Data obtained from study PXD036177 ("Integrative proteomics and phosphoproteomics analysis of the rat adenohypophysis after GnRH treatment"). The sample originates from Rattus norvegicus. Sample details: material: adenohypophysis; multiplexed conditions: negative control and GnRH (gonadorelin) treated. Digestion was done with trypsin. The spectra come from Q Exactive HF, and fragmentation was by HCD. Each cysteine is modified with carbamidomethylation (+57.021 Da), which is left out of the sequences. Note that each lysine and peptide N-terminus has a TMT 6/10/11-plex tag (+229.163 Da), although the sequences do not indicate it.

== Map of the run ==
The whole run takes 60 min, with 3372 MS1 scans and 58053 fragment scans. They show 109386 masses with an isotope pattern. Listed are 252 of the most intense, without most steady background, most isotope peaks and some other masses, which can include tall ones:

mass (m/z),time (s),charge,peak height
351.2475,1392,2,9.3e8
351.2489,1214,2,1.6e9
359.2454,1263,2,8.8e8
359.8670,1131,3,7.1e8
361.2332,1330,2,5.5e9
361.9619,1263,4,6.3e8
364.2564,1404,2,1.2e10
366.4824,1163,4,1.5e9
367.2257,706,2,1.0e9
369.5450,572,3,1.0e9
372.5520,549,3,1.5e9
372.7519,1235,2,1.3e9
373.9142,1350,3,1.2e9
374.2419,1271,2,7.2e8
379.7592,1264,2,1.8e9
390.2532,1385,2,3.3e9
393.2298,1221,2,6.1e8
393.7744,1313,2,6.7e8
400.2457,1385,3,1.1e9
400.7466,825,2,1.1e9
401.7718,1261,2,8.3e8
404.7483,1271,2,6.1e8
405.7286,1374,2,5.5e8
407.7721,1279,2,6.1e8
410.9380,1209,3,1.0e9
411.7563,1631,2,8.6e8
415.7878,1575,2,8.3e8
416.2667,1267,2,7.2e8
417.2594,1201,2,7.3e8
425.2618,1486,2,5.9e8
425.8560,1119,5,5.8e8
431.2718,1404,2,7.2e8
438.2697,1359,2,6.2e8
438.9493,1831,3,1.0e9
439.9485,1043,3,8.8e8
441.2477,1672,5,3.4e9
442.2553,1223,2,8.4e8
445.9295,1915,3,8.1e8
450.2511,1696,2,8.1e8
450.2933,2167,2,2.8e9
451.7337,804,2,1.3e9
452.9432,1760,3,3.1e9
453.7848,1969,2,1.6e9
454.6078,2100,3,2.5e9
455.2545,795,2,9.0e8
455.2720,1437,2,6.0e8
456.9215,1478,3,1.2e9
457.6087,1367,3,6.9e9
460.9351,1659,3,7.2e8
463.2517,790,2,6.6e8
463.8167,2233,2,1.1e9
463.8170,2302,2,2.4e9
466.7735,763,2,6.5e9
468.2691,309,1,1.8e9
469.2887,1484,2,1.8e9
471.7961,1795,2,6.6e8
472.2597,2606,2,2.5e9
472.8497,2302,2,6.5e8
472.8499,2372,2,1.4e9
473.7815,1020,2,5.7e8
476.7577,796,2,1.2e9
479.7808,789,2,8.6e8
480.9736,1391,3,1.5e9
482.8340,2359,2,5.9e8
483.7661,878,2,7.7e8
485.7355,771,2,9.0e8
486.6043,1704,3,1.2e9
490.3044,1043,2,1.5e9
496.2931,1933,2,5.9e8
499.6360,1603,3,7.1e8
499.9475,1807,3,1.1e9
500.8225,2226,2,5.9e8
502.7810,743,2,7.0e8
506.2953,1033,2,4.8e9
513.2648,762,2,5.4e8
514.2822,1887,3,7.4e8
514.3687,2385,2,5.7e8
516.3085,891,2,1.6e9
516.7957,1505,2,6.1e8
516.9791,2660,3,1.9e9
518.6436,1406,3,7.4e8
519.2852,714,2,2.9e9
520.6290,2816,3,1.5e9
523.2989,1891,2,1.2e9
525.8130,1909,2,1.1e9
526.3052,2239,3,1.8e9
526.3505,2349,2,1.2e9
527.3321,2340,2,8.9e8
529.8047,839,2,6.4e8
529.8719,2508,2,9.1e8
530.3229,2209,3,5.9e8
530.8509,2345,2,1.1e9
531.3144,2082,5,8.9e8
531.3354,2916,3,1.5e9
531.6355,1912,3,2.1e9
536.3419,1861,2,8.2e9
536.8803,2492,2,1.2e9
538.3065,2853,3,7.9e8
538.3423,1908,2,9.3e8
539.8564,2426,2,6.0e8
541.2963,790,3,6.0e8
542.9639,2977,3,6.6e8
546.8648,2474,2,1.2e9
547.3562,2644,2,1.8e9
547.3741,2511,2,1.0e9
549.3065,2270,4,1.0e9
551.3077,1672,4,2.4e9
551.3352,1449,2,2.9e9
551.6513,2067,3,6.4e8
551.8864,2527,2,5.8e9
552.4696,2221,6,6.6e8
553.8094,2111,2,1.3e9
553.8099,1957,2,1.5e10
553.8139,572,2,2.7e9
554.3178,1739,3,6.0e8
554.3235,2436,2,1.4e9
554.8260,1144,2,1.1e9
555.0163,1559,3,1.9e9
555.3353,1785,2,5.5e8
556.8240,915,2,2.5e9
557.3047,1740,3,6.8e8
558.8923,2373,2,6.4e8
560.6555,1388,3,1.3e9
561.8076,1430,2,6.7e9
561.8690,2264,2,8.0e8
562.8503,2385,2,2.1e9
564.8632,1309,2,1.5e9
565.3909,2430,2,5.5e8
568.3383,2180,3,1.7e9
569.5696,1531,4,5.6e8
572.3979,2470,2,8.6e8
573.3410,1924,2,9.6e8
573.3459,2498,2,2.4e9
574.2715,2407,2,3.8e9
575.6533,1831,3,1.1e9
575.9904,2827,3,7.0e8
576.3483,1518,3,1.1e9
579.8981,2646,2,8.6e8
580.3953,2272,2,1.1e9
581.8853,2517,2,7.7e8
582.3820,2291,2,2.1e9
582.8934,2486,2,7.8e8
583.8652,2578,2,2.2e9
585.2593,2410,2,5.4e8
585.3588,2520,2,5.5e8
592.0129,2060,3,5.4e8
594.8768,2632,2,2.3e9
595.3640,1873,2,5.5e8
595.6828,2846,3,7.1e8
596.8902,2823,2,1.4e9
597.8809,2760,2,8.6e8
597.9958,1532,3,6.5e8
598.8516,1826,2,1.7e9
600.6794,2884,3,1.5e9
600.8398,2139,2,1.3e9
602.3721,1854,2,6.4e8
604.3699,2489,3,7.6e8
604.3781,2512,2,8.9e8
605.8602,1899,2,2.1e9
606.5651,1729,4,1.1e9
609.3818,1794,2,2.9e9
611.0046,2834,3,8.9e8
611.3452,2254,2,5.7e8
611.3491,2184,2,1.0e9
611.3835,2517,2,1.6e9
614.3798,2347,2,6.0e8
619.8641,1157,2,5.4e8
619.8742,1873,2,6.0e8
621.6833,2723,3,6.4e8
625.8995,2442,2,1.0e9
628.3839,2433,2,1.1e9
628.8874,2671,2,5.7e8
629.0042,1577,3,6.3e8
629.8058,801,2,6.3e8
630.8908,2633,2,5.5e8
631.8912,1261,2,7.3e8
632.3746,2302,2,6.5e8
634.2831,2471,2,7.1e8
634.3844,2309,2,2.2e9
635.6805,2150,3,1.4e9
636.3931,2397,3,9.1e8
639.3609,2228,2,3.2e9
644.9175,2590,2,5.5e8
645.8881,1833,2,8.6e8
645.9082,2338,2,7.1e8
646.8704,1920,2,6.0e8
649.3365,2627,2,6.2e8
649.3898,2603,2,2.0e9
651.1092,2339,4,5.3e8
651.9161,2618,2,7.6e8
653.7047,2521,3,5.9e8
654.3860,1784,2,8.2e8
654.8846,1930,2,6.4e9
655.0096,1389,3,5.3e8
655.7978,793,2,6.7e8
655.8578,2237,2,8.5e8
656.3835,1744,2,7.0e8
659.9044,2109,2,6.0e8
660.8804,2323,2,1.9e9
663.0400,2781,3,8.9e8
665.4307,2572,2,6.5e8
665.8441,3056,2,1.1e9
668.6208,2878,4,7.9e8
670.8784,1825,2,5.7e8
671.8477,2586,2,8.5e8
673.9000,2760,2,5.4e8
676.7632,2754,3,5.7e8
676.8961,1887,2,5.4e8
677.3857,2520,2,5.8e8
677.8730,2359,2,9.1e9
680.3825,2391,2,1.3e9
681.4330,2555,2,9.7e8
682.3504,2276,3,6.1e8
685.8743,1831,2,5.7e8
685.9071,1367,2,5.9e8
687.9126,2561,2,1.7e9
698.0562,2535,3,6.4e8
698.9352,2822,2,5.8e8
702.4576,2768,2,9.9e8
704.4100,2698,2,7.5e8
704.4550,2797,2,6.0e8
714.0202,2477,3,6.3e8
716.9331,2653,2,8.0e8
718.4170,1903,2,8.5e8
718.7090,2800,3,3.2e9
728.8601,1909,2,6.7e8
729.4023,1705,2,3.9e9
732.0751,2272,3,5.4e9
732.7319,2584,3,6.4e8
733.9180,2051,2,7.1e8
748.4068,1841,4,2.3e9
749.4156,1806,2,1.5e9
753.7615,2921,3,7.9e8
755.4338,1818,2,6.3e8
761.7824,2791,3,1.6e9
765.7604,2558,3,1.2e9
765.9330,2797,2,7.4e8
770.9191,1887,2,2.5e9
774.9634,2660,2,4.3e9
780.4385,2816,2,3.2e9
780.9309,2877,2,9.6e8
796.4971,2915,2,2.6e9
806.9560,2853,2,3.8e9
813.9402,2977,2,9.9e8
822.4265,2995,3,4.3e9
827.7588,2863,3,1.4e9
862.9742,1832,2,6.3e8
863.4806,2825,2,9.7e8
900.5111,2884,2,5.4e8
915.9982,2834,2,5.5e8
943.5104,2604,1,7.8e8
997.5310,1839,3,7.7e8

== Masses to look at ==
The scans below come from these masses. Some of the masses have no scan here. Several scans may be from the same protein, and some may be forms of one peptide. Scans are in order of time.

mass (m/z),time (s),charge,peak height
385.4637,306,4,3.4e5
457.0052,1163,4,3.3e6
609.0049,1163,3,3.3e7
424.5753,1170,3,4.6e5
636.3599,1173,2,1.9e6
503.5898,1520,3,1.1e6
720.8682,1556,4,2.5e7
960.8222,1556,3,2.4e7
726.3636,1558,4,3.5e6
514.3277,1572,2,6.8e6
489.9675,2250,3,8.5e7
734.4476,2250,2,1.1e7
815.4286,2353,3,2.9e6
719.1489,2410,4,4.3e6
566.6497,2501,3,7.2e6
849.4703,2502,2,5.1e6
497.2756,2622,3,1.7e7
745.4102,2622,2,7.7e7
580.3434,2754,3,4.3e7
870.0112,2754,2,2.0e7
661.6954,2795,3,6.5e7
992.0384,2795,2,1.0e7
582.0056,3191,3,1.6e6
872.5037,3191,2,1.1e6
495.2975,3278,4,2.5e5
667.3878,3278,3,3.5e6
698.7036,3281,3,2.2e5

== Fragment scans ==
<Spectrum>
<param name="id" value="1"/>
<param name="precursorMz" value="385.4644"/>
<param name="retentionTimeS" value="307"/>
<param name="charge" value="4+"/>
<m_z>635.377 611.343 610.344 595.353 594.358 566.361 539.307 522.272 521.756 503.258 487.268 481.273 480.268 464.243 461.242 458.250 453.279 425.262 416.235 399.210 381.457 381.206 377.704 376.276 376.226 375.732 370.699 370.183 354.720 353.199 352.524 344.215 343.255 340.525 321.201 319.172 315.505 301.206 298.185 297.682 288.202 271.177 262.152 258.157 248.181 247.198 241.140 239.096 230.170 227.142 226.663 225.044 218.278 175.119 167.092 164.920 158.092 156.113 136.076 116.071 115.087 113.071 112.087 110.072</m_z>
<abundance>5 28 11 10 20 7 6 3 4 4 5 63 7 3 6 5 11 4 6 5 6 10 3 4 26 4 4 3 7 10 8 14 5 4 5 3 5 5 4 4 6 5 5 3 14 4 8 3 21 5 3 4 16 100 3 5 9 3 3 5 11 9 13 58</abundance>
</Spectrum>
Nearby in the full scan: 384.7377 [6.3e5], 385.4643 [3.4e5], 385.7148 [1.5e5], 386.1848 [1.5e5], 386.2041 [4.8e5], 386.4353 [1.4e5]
Proposed peptide: unassigned

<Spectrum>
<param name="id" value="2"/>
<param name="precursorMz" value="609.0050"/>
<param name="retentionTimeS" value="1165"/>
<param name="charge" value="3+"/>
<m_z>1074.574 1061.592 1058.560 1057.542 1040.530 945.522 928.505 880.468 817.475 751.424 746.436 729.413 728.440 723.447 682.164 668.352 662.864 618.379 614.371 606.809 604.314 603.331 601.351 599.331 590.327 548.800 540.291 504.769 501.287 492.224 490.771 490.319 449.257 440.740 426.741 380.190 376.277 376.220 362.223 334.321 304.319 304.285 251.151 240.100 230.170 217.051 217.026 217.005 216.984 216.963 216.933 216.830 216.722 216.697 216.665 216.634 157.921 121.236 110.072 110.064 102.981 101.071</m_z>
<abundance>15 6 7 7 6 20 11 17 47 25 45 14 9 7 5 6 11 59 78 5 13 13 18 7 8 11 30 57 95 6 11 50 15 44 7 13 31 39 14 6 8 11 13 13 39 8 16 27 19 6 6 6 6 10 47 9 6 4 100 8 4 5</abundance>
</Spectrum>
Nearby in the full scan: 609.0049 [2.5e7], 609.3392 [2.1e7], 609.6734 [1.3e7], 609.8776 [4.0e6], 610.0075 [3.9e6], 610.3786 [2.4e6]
Proposed peptide: GVDLHEQAQQNK
Confidence: very strong
Protein: small monomeric GTPase (Rab5b, F7F3T1)
Ions assigned: immonium Q (101.071); immonium H (110.072); tag ion (230.170); int. LH (251.151); b5++ (376.220); y1 (376.277); b6++ (440.740); y2 (490.319); b3 (501.287); b7++ (504.769); b8++ (540.291); y3-NH3 (601.351); precursor-NH3+++ (603.331); b9++ (604.314); b4 (614.371); y3 (618.379); y9++ (662.864); b10++ (668.352); y4-NH3 (729.413); y4 (746.436); b5 (751.424); y5 (817.475); b6 (880.468); y6-NH3 (928.505); y6 (945.522); y7-NH3 (1057.542); y7 (1074.574)

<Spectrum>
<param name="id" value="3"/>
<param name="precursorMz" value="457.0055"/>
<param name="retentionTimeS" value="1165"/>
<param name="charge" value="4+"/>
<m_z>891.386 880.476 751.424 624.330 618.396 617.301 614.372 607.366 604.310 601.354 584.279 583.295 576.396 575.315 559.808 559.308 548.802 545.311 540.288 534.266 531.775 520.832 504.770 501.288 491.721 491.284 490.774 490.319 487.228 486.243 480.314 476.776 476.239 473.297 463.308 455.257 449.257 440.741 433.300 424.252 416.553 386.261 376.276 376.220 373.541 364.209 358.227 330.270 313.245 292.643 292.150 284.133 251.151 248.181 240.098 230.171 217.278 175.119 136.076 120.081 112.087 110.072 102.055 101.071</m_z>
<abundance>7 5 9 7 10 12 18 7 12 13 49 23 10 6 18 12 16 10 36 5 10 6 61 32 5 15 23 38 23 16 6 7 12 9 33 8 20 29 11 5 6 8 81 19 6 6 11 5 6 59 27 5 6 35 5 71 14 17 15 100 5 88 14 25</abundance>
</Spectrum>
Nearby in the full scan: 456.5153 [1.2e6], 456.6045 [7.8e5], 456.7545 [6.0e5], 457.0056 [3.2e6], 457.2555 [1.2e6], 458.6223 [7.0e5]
The same neutral mass as scan 2, in a different charge state and at about the same time. Recurring here: scan 2's b5, b5++, b6, b6++, b7++, b8++, y1 and y2.
Proposed peptide: GVDLHEQAQQNK
Confidence: very strong
Protein: small monomeric GTPase (Rab5b, F7F3T1)
Ions assigned: immonium Q (101.071); immonium E (102.055); immonium H (110.072); tag ion (230.171); b5++ (376.220); y1 (376.276); b2 (386.261); b6++ (440.741); a3 (473.297); y2 (490.319); b3 (501.288); b7++ (504.770); b8-NH3++ (531.775); b8++ (540.288); y3-NH3 (601.354); b4 (614.372); b5 (751.424); b6 (880.476)

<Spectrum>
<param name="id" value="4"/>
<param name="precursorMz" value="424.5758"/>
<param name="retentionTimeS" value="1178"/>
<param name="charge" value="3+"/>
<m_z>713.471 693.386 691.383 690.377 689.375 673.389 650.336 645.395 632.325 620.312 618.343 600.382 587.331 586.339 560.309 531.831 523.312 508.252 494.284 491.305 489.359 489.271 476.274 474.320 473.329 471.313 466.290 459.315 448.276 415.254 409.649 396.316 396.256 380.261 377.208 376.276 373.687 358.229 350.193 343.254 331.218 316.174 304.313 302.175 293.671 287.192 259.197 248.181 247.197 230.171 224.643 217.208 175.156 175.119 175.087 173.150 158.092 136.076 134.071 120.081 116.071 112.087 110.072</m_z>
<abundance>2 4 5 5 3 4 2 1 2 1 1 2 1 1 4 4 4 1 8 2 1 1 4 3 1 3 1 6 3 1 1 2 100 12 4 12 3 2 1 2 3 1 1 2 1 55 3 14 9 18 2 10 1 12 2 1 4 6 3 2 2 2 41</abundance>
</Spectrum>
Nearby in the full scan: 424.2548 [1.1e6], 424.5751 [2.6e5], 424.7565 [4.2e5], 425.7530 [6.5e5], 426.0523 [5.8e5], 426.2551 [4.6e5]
Proposed peptide: M[Oxidation]VSSVM[Oxidation]K
Confidence: strong
Protein: Hippocalcin-like protein 1 (Hpcal1, P62749) (or a close relative)
Ions assigned: tag ion (230.171); y1 (376.276); b1 (377.208); a2 (448.276); y2-CH4SO (459.315); b2 (476.274); y2 (523.312); b4-CH4SO (586.339); b4-H2O (632.325); b4 (650.336)

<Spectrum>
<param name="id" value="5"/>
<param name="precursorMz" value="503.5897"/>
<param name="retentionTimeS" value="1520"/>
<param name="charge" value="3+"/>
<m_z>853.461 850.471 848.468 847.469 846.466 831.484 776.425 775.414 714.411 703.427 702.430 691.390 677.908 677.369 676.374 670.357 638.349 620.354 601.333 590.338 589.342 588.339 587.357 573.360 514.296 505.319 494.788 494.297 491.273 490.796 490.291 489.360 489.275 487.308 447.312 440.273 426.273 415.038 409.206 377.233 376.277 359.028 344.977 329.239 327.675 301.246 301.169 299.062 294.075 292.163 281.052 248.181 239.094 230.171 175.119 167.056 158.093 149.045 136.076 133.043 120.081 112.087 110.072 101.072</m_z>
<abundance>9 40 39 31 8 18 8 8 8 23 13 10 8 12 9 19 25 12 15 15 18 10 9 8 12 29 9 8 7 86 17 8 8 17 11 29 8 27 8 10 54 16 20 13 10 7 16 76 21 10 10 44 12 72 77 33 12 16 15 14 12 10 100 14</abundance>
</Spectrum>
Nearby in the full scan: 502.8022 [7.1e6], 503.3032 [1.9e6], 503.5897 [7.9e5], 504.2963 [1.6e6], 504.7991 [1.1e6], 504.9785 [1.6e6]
Proposed peptide: FFNHPESM[Oxidation]VR
Confidence: strong
Protein: C-type lectin domain containing 16A (Clec16a, A0A8I5ZW56)
Ions assigned: immonium H (110.072); immonium R-NH3 (112.087); immonium F (120.081); y1-NH3 (158.093); y1 (175.119); tag ion (230.171); b1 (377.233); b3 (638.349); y6-CH4SO (670.357); b4 (775.414)

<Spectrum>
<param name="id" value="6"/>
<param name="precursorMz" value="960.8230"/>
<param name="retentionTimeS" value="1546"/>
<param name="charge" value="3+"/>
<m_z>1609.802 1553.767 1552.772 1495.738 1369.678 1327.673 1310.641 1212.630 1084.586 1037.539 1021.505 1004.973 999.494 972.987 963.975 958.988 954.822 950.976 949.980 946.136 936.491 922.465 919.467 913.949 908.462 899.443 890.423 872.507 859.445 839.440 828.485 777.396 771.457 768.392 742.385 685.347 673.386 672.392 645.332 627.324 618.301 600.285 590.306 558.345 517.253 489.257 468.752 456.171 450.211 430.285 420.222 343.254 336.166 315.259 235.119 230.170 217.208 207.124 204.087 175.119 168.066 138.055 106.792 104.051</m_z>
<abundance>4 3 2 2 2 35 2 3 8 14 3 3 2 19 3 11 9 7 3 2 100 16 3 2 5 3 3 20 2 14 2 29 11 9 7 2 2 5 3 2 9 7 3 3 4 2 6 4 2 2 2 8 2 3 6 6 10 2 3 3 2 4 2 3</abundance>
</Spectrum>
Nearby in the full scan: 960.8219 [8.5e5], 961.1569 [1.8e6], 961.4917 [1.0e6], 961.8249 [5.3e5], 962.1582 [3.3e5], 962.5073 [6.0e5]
Proposed peptide: ISQNVTPDQDPAGGPHTPPPPGTAGSR
Confidence: very strong
Protein: Family with sequence similarity 114, member A1 (Fam114a1, A0A8I5ZXD6)
Ions assigned: y1 (175.119); int. PH-CO (207.124); tag ion (230.170); int. PH (235.119); a1 (315.259); int. PHT (336.166); b1 (343.254); y9++ (420.222); b2 (430.285); int. PDQD (456.171); y10++ (468.752); int. PAGGPH (517.253); b3 (558.345); y7-H2O (627.324); y7 (645.332); b4 (672.392); y8 (742.385); y17-H2O++ (768.392); b5 (771.457); y17++ (777.396); y9 (839.440); b6 (872.507); y19-NH3++ (890.423); b16-NH3++ (913.949); y10-NH3 (919.467); b16++ (922.465); y10 (936.491); precursor-H2O+++ (954.822); b17-H2O++ (963.975); b17++ (972.987); y21++ (1004.973); b18++ (1021.505); y11 (1037.539); b8 (1084.586); b9 (1212.630); b10-NH3 (1310.641); b10 (1327.673); b13 (1552.772); y17 (1553.767); b14 (1609.802)

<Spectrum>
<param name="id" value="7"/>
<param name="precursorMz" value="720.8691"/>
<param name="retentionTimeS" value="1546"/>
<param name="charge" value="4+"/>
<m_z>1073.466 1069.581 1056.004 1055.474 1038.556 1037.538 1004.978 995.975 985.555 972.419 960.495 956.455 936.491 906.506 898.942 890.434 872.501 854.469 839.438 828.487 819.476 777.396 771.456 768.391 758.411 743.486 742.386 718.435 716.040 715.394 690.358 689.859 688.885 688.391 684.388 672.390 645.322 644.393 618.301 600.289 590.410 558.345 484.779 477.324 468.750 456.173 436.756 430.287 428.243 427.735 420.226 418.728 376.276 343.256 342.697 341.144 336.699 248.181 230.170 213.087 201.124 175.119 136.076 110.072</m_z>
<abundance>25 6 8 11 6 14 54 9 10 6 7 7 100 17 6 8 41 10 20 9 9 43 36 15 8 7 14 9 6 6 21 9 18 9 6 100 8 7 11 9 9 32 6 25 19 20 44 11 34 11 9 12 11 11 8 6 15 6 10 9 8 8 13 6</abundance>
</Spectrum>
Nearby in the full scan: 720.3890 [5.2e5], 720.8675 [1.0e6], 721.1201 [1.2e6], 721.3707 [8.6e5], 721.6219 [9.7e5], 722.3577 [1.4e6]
The same neutral mass as scan 6, at another charge and at about the same time. Shared peaks include scan 6's y8, y9, y9++, y10, y10++, y11, y17++ and y21++.
Proposed peptide: ISQNVTPDQDPAGGPHTPPPPGTAGSR
Confidence: very strong
Protein: Family with sequence similarity 114, member A1 (Fam114a1, A0A8I5ZXD6)
Ions assigned: immonium H (110.072); y1 (175.119); int. VT (201.124); int. PD (213.087); tag ion (230.170); int. PDQ (341.144); b1 (343.256); y9++ (420.226); b2 (430.287); int. PDQD (456.173); y10++ (468.750); b3 (558.345); a4 (644.393); b4 (672.390); y8 (742.386); y17-H2O++ (768.391); b5 (771.456); y17++ (777.396); y9 (839.438); b6 (872.501); y19++ (898.942); y10 (936.491); y20++ (956.455); y21-H2O++ (995.975); y21++ (1004.978); y11 (1037.538)

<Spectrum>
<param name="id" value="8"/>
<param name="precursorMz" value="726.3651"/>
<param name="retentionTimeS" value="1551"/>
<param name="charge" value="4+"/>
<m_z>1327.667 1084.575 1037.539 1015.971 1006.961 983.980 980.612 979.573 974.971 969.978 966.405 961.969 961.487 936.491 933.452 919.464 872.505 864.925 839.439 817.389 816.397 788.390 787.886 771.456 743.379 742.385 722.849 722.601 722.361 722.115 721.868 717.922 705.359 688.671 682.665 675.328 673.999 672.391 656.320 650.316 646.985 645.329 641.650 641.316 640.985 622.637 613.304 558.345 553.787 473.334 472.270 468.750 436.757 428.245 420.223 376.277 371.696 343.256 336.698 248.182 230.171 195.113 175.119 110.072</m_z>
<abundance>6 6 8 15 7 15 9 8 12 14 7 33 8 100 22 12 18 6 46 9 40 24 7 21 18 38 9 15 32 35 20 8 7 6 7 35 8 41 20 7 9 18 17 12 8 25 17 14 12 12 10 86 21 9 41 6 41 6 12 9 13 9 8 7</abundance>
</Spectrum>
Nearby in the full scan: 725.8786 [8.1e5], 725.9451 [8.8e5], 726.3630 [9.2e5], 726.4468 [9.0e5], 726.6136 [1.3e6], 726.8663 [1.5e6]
Proposed peptide: none found

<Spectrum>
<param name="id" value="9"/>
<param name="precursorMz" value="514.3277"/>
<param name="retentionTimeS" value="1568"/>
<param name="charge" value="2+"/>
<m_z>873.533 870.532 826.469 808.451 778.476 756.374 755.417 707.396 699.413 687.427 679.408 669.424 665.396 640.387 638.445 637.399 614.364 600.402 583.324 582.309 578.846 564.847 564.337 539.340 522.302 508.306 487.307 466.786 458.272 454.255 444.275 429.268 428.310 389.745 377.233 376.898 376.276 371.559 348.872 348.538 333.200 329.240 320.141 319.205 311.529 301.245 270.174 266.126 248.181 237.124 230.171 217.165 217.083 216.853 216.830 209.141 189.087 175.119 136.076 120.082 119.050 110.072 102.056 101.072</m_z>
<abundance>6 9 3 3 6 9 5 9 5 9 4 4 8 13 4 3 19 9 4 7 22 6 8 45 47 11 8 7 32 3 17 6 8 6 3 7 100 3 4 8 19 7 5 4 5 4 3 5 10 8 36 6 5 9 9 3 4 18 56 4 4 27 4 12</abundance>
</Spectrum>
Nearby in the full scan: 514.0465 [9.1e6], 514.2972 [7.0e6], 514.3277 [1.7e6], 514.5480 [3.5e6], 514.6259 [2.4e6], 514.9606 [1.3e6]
Proposed peptide: VVPLSQR
Confidence: strong
Protein: Serine-protein kinase ATM (Atm, A0ABK0LQX5)
Ions assigned: immonium Q (101.072); y1 (175.119); tag ion (230.171); a1 (301.245); b1 (329.240); b2 (428.310); y5-NH3 (583.324); b4 (638.445); y6 (699.413)
Looks chimeric with: SGLLSVSSGAAAHR/3 at m/z 514.63, with y4 (454.255); b3 (487.307); y6 (582.309); b5 (687.427); y8 (756.374)

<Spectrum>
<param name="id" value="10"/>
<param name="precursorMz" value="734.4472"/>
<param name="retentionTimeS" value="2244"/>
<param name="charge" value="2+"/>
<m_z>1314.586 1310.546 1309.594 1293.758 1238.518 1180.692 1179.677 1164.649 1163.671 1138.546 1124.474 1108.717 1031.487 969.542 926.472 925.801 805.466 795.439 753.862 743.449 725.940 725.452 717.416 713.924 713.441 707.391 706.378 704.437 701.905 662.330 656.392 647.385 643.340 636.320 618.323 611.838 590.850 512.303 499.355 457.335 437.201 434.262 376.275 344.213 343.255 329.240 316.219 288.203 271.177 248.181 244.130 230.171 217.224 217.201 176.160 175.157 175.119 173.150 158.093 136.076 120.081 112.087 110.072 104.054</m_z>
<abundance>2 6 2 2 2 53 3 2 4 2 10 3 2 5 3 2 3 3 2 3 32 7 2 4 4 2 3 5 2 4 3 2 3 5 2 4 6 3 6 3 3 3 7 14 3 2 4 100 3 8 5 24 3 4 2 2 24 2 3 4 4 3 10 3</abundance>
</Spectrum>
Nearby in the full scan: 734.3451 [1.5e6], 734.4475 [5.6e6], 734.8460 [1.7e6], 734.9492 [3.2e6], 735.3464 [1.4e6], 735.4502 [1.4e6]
Proposed peptide: LRPEVLQDLR
Confidence: strong
Protein: Hippocalcin-like protein 1 (Hpcal1, P62749)
Ions assigned: immonium R-NH3 (112.087); y1-NH3 (158.093); y1 (175.119); tag ion (230.171); y2-NH3 (271.177); y2 (288.203); b1 (343.255); b2 (499.355); b8++ (590.850); b9++ (647.385); b4 (725.452); precursor-NH3++ (725.940); y6 (743.449); y8 (969.542); b8-NH3 (1163.671); b8 (1180.692)
Looks chimeric with: NPAMMQEMMR/2 at m/z 734.34, with y3 (437.201); b3 (512.303); b4 (643.340); b7 (1031.487); y9 (1124.474)

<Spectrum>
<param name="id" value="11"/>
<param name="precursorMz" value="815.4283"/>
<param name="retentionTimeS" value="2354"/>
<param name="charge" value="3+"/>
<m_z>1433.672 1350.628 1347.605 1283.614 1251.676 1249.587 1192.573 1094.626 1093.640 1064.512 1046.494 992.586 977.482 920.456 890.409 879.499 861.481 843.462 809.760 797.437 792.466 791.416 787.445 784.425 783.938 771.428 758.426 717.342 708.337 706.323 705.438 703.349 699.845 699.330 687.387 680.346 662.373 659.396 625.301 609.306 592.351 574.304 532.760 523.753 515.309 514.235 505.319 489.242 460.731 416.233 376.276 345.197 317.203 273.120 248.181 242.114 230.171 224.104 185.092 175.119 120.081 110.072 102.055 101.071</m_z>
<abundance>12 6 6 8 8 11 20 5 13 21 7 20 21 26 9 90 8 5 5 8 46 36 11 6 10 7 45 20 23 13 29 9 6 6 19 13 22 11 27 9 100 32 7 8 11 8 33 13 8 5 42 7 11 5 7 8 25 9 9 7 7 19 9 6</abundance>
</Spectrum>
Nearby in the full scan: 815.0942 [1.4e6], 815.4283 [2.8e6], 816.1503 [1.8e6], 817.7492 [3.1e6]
Proposed peptide: SPTFEEGSQGTTISSLSEK via the M+1 peak
Confidence: very strong
Protein: Serine-protein kinase ATM (Atm, A0ABK0LQX5)
Ions assigned: immonium Q (101.071); immonium E (102.055); immonium F (120.081); tag ion (230.171); int. GSQ (273.120); b1 (317.203); y1 (376.276); y2 (505.319); b3 (515.309); y3 (592.351); b4 (662.373); y4 (705.438); b5 (791.416); y5 (792.466); y6-H2O (861.481); y6 (879.499); b6 (920.456); b7 (977.482); y7 (992.586); b8-H2O (1046.494); b8 (1064.512); y8 (1093.640); b9 (1192.573); b10 (1249.587); b11 (1350.628); b12-H2O (1433.672)

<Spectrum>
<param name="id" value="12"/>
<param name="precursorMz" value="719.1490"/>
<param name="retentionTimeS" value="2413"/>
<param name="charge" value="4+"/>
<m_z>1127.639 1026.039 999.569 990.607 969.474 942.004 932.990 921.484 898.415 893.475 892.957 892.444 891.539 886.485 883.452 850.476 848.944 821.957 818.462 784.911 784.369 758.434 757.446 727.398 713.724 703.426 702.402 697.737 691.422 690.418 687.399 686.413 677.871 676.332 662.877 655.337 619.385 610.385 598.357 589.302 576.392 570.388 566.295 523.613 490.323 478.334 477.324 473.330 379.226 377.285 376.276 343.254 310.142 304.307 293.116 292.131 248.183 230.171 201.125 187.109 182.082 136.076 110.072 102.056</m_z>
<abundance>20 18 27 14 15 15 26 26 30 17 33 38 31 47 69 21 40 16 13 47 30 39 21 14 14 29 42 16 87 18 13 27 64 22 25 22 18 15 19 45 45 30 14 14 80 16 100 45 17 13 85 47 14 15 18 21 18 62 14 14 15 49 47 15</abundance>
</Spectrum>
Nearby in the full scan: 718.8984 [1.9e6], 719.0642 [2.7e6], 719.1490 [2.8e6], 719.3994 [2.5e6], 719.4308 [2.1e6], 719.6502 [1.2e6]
Proposed peptide: KAHDWVEEDQSVVSIDVTK via the M+1 peak
Confidence: very strong
Protein: Family with sequence similarity 114, member A1 (Fam114a1, A0A8I5ZXD6)
Ions assigned: immonium E (102.056); immonium H (110.072); tag ion (230.171); y1 (376.276); y2 (477.324); b9+++ (523.613); b10+++ (566.295); y3 (576.392); b6++ (598.357); b7++ (662.877); y4 (691.422); b8++ (727.398); b9++ (784.911); b10++ (848.944); b11-H2O++ (883.452); y6 (891.539); b12-H2O++ (932.990); b12++ (942.004); y7 (990.607); b14-H2O++ (1026.039)

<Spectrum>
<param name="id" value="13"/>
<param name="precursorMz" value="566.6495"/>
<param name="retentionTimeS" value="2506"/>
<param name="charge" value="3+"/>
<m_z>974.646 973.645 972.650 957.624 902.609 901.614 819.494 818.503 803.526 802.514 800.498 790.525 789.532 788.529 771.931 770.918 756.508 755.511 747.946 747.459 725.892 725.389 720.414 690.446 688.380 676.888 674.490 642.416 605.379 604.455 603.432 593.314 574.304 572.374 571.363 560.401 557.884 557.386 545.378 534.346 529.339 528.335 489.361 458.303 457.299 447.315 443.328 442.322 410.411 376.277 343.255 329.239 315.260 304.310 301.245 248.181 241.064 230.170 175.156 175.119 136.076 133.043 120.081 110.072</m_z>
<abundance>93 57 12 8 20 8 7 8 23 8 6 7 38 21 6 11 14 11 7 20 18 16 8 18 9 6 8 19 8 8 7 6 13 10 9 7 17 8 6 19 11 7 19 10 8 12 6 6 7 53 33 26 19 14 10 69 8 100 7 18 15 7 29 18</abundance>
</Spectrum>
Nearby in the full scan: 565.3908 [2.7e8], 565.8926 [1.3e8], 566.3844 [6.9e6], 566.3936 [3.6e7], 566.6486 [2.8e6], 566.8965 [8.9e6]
Proposed peptide: LFISGACDASAK
Confidence: very strong
Protein: Guanine nucleotide-binding protein G(I)/G(S)/G(T) subunit beta-3 (Gnb3, P52287)
Ions assigned: immonium F (120.081); immonium C(cam) (133.043); tag ion (230.170); a1 (315.260); b1 (343.255); y1 (376.277); y2 (447.315); y3 (534.346); y4 (605.379); b4 (690.446); y5 (720.414); b5 (747.459); b6-H2O (800.498); b6 (818.503)

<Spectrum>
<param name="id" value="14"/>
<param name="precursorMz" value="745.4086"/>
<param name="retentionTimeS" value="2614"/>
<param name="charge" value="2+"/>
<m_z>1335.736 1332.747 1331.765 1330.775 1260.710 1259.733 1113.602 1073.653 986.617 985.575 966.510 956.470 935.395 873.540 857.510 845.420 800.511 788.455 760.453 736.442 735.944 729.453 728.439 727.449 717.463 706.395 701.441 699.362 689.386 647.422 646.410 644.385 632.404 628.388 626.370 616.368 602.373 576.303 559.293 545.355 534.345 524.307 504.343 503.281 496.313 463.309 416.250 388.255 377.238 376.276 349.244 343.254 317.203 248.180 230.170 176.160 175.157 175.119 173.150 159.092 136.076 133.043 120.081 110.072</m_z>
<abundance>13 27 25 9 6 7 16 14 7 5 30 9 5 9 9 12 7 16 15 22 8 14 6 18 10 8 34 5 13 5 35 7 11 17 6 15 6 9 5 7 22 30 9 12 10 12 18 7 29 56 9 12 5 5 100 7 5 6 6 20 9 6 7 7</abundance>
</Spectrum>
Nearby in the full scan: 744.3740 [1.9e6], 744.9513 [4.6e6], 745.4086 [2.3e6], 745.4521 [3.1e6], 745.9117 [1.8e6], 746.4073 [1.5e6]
Proposed peptide: FFPYGDASK
Confidence: very strong
Protein: Hippocalcin-like protein 1 (Hpcal1, P62749) (or a close relative)
Ions assigned: immonium F (120.081); immonium Y (136.076); tag ion (230.170); a1 (349.244); y1 (376.276); b1 (377.238); y2 (463.309); a2 (496.313); b2 (524.307); y3 (534.345); y5 (706.395); b6 (956.470); y7 (966.510)
Looks chimeric with: WSLLQQQK/2 at m/z 744.95, with b2 (503.281); b3 (616.368); b4 (729.453); y4 (760.453); b5 (857.510); y5 (873.540); y6 (986.617); y7 (1073.653)

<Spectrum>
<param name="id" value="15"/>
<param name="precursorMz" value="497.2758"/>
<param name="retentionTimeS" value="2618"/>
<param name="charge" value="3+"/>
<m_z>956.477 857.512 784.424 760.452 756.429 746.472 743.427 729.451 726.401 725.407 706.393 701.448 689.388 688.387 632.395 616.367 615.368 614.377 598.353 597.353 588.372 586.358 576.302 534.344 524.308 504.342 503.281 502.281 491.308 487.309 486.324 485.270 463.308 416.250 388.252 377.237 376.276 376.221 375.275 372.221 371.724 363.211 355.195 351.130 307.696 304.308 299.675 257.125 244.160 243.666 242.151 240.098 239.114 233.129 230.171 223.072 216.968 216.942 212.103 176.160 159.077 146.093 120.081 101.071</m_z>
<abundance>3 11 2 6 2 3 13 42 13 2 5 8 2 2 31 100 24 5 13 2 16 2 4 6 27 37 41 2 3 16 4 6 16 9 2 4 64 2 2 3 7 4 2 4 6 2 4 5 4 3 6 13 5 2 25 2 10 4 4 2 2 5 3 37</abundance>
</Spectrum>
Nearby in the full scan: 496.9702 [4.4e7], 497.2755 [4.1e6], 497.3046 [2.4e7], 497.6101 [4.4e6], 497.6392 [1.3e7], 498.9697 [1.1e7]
Same neutral mass as scan 14, in a different charge state and at about the same time. Shared peaks include that scan's b1, b2, b6, y1, y2, y3 and y5.
Proposed peptide: FFPYGDASK
Confidence: very strong
Protein: Hippocalcin-like protein 1 (Hpcal1, P62749) (or a close relative)
Ions assigned: immonium F (120.081); tag ion (230.171); y1 (376.276); b1 (377.237); y2 (463.308); b2 (524.308); y3 (534.344); y5-H2O (688.387); y5 (706.393); a4 (756.429); b4 (784.424); b6 (956.477)

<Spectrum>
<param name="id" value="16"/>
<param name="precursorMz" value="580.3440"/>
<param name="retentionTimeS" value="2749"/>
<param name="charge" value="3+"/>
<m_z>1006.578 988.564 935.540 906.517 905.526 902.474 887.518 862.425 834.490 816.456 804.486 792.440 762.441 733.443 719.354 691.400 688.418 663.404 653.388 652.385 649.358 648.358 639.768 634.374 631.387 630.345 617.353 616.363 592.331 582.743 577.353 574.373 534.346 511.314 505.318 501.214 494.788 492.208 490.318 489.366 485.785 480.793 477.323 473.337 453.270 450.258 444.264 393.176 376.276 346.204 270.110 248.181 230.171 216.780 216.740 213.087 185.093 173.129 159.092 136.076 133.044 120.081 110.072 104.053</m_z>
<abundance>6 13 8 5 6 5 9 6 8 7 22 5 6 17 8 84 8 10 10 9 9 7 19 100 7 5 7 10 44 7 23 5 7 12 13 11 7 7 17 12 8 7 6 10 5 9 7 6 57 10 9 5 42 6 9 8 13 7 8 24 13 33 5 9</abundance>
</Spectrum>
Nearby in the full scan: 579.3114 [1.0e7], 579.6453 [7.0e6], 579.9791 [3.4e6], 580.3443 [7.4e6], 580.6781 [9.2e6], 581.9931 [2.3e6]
Proposed peptide: FTNVLTTVGSNK
Confidence: very strong
Protein: Family with sequence similarity 114, member A1 (Fam114a1, A0A8I5ZXD6)
Ions assigned: immonium F (120.081); tag ion (230.171); y1 (376.276); y2 (490.318); y3 (577.353); b3 (592.331); y4-H2O (616.363); y4-NH3 (617.353); y4 (634.374); a4 (663.404); b4 (691.400); y5 (733.443); b5 (804.486); y6 (834.490); b6-H2O (887.518); b6 (905.526); y7 (935.540); b7-H2O (988.564); b7 (1006.578)

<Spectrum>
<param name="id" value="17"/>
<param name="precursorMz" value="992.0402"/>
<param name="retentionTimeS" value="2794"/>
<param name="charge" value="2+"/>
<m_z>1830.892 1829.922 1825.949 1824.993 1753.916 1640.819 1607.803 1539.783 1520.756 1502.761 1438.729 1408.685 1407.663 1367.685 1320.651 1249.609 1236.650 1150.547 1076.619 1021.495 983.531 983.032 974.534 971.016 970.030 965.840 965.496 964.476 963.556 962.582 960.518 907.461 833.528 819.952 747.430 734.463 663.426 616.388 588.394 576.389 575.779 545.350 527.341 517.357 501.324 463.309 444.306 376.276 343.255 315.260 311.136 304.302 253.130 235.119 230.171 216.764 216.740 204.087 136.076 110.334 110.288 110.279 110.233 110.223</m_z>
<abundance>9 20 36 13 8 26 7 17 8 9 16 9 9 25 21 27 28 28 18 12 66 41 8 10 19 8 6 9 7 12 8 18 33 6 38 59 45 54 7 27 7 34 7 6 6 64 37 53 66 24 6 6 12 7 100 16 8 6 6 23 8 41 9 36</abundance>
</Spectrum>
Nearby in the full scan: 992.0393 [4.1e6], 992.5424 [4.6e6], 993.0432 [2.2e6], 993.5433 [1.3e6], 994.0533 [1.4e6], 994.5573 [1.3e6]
Proposed peptide: LTTAMCNEVASLSK
Confidence: very strong
Protein: Family with sequence similarity 114, member A1 (Fam114a1, A0A8I5ZXD6)
Ions assigned: tag ion (230.171); a1 (315.260); b1 (343.255); y1 (376.276); b2 (444.306); y2 (463.309); a3 (517.357); b3-H2O (527.341); b3 (545.350); y3 (576.389); a4 (588.394); b4 (616.388); y4 (663.426); y5 (734.463); b5 (747.430); y6 (833.528); b6 (907.461); y7 (962.582); precursor-H2O++ (983.032); precursor-NH3++ (983.531); b7 (1021.495); y8 (1076.619); b8 (1150.547); y9 (1236.650); b9 (1249.609); b10 (1320.651); y10 (1367.685); y11 (1438.729); b12-H2O (1502.761); b12 (1520.756); y12 (1539.783); b13 (1607.803); y13 (1640.819)

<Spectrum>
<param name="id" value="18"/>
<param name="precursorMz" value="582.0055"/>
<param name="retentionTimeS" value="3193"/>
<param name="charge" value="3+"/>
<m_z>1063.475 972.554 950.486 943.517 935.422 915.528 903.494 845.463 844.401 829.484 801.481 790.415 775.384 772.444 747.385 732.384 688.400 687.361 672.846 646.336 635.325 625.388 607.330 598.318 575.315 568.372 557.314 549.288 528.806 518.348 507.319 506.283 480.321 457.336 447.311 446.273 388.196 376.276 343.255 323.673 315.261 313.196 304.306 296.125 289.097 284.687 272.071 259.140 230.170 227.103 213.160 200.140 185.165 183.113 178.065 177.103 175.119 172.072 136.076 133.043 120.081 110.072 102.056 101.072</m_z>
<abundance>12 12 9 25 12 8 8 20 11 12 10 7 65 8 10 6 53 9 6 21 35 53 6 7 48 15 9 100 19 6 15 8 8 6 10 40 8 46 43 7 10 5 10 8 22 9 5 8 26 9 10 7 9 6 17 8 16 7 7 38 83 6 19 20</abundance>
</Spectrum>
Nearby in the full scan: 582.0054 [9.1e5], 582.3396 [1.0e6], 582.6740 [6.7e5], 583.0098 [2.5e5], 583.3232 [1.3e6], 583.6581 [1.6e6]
Proposed peptide: IPQGFGNLLEGLTR
Confidence: very strong
Protein: Sperm surface protein Sp17 (Spa17, A6KRK5)
Ions assigned: immonium Q (101.072); immonium E (102.056); immonium F (120.081); y1 (175.119); tag ion (230.170); y2-NH3 (259.140); a1 (315.261); b1 (343.255); y4 (446.273); b3 (568.372); y5 (575.315); b4 (625.388); y6 (688.400); y7 (801.481); b6 (829.484); y8 (915.528); b7 (943.517); y9 (972.554)

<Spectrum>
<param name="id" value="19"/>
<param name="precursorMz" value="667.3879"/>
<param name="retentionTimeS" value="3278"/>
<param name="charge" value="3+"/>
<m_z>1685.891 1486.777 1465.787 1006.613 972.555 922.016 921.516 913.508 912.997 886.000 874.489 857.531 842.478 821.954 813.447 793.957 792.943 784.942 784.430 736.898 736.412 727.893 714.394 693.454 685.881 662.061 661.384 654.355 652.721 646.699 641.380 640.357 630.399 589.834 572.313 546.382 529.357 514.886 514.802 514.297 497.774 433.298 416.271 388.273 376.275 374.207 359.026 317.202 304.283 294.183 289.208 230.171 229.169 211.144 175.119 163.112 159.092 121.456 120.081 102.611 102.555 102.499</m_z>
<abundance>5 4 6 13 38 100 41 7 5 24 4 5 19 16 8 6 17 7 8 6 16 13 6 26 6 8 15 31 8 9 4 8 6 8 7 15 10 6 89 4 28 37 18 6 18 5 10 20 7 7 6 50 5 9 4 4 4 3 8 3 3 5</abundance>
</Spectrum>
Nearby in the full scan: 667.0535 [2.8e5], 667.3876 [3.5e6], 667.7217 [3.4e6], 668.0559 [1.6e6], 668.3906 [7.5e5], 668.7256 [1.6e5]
Proposed peptide: SVLTGGLDALEFIGK with a sodium ion in place of a proton (+21.982 Da); the site is not settled
Confidence: strong
Protein: Family with sequence similarity 114, member A1 (Fam114a1, A0A8I5ZXD6)
Ions assigned: immonium F (120.081); tag ion (230.171); a1 (289.208); b1 (317.202); y1 (376.275); a2 (388.273); b2 (416.271); y2 (433.298); b3 (529.357); y3 (546.382); y8++ (572.313); b4 (630.399); precursor-H2O+++ (661.384); y11++ (685.881); y4 (693.454); y12-NH3++ (727.893); y12++ (736.412); y13-NH3++ (784.430); y13++ (792.943); y14++ (842.478); b7 (857.531); y7 (1006.613)

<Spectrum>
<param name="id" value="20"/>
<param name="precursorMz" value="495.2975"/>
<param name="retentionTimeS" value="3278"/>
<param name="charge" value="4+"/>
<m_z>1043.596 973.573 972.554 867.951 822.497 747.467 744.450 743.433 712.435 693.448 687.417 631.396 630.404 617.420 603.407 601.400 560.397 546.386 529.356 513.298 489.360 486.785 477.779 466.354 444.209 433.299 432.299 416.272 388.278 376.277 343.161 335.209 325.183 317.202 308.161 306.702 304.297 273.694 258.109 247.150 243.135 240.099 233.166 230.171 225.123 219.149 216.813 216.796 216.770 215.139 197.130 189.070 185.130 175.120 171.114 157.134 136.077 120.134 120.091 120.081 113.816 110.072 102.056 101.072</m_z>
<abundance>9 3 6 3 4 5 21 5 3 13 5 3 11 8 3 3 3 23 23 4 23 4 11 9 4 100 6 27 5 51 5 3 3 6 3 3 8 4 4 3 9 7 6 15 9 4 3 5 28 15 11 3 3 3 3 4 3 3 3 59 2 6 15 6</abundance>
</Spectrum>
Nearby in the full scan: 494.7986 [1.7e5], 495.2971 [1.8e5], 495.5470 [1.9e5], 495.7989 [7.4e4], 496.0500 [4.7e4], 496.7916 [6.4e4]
Compared with scan 19, this peptide measures about 21.98 Da lighter. The peaks in common include that scan's b1, b2, b3, b4, y1, y2, y3 and y4.
Proposed peptide: SVLTGGLDALEFIGK
Confidence: very strong
Protein: Family with sequence similarity 114, member A1 (Fam114a1, A0A8I5ZXD6)
Ions assigned: immonium E (102.056); immonium F (120.081); int. AL-CO (157.134); int. GL (171.114); int. AL (185.130); int. LT-H2O (197.130); int. LT (215.139); int. LE-H2O (225.123); tag ion (230.171); int. LE (243.135); y3++ (273.694); b1 (317.202); int. GGLD (343.161); y1 (376.277); a2 (388.278); b2 (416.272); y2 (433.299); b3 (529.356); y3 (546.386); b4 (630.404); b5 (687.417); y4 (693.448); b6 (744.450); y5 (822.497); b8 (972.554); b9 (1043.596)

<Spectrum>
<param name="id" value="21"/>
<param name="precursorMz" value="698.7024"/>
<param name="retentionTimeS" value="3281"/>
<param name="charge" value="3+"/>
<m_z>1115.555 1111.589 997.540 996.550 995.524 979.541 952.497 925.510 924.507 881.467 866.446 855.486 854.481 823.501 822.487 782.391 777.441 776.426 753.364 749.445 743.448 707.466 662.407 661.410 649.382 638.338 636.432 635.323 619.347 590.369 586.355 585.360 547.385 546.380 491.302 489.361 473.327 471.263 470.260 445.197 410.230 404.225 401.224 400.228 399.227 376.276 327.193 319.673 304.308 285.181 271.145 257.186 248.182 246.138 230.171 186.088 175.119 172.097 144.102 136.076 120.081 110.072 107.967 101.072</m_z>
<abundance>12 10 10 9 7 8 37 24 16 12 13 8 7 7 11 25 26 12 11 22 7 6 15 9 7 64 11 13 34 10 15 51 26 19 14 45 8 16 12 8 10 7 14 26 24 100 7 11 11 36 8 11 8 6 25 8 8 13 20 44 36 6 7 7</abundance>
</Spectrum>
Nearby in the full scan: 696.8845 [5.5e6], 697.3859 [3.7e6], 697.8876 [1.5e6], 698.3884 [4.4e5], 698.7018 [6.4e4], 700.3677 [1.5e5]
Proposed peptide: FEEFVAYLIDPHTQR
Confidence: very strong
Protein: Carbohydrate sulfotransferase 11 (Chst11, P69478)
Ions assigned: immonium Q (101.072); immonium H (110.072); immonium F (120.081); immonium Y (136.076); y1 (175.119); tag ion (230.171); y4++ (271.145); y5++ (319.673); y3 (404.225); b3 (635.323); y5 (638.338); y6 (753.364); b4 (782.391); y7 (866.446); b5 (881.467); a6 (924.507); b6 (952.497); y8 (979.541); b7 (1115.555)

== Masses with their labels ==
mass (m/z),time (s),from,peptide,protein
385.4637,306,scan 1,not assigned,-
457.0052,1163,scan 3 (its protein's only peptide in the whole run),GVDLHEQAQQNK,Rab5b (rests on one peptide)
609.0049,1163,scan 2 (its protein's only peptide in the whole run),GVDLHEQAQQNK,Rab5b (rests on one peptide)
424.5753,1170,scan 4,M[Oxidation]VSSVM[Oxidation]K,Hpcal1 (or a close relative)
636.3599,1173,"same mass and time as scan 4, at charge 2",M[Oxidation]VSSVM[Oxidation]K,Hpcal1 (or a close relative)
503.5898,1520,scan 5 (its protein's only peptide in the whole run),FFNHPESM[Oxidation]VR,Clec16a (rests on one peptide)
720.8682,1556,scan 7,ISQNVTPDQDPAGGPHTPPPPGTAGSR,Fam114a1
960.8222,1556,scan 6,ISQNVTPDQDPAGGPHTPPPPGTAGSR,Fam114a1
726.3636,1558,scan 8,not assigned,-
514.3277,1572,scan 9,VVPLSQR,Atm
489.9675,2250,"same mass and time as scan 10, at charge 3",LRPEVLQDLR,Hpcal1
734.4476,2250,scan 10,LRPEVLQDLR,Hpcal1
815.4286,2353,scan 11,SPTFEEGSQGTTISSLSEK via the M+1 peak,Atm
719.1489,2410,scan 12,KAHDWVEEDQSVVSIDVTK via the M+1 peak,Fam114a1
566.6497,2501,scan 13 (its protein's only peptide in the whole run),LFISGACDASAK,Gnb3 (rests on one peptide)
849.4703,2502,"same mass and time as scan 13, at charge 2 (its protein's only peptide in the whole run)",LFISGACDASAK,Gnb3 (rests on one peptide)
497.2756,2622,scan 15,FFPYGDASK,Hpcal1 (or a close relative)
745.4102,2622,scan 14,FFPYGDASK,Hpcal1 (or a close relative)
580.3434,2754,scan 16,FTNVLTTVGSNK,Fam114a1
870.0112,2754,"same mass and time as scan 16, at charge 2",FTNVLTTVGSNK,Fam114a1
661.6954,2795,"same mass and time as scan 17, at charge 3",LTTAMCNEVASLSK,Fam114a1
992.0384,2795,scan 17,LTTAMCNEVASLSK,Fam114a1
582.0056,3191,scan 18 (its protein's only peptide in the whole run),IPQGFGNLLEGLTR,Spa17 (rests on one peptide)
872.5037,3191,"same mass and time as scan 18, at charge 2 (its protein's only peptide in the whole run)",IPQGFGNLLEGLTR,Spa17 (rests on one peptide)
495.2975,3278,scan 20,SVLTGGLDALEFIGK,Fam114a1
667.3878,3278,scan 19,SVLTGGLDALEFIGK + a sodium ion in place of a proton (+21.982 Da) (site open),Fam114a1
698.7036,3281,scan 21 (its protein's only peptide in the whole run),FEEFVAYLIDPHTQR,Chst11 (rests on one peptide)

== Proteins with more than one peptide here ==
- Scans 4, 10, 14 and 15: 3 peptides of Hippocalcin-like protein 1 (Hpcal1, P62749). These scans cover residues 8-17, 55-63 and 131-137 of its 193 residues. 2 of the peptides could also come from a close relative.
- Scans 6, 7, 12, 16, 17, 19 and 20: 5 peptides of Family with sequence similarity 114, member A1 (Fam114a1, A0A8I5ZXD6). These scans cover residues 198-224, 240-254, 409-427, 507-520 and 522-533 of its 586 residues.
- Scans 9 and 11: 2 peptides of Serine-protein kinase ATM (Atm, A0ABK0LQX5). These scans cover residues 2015-2033 and 2797-2803 of its 3096 residues.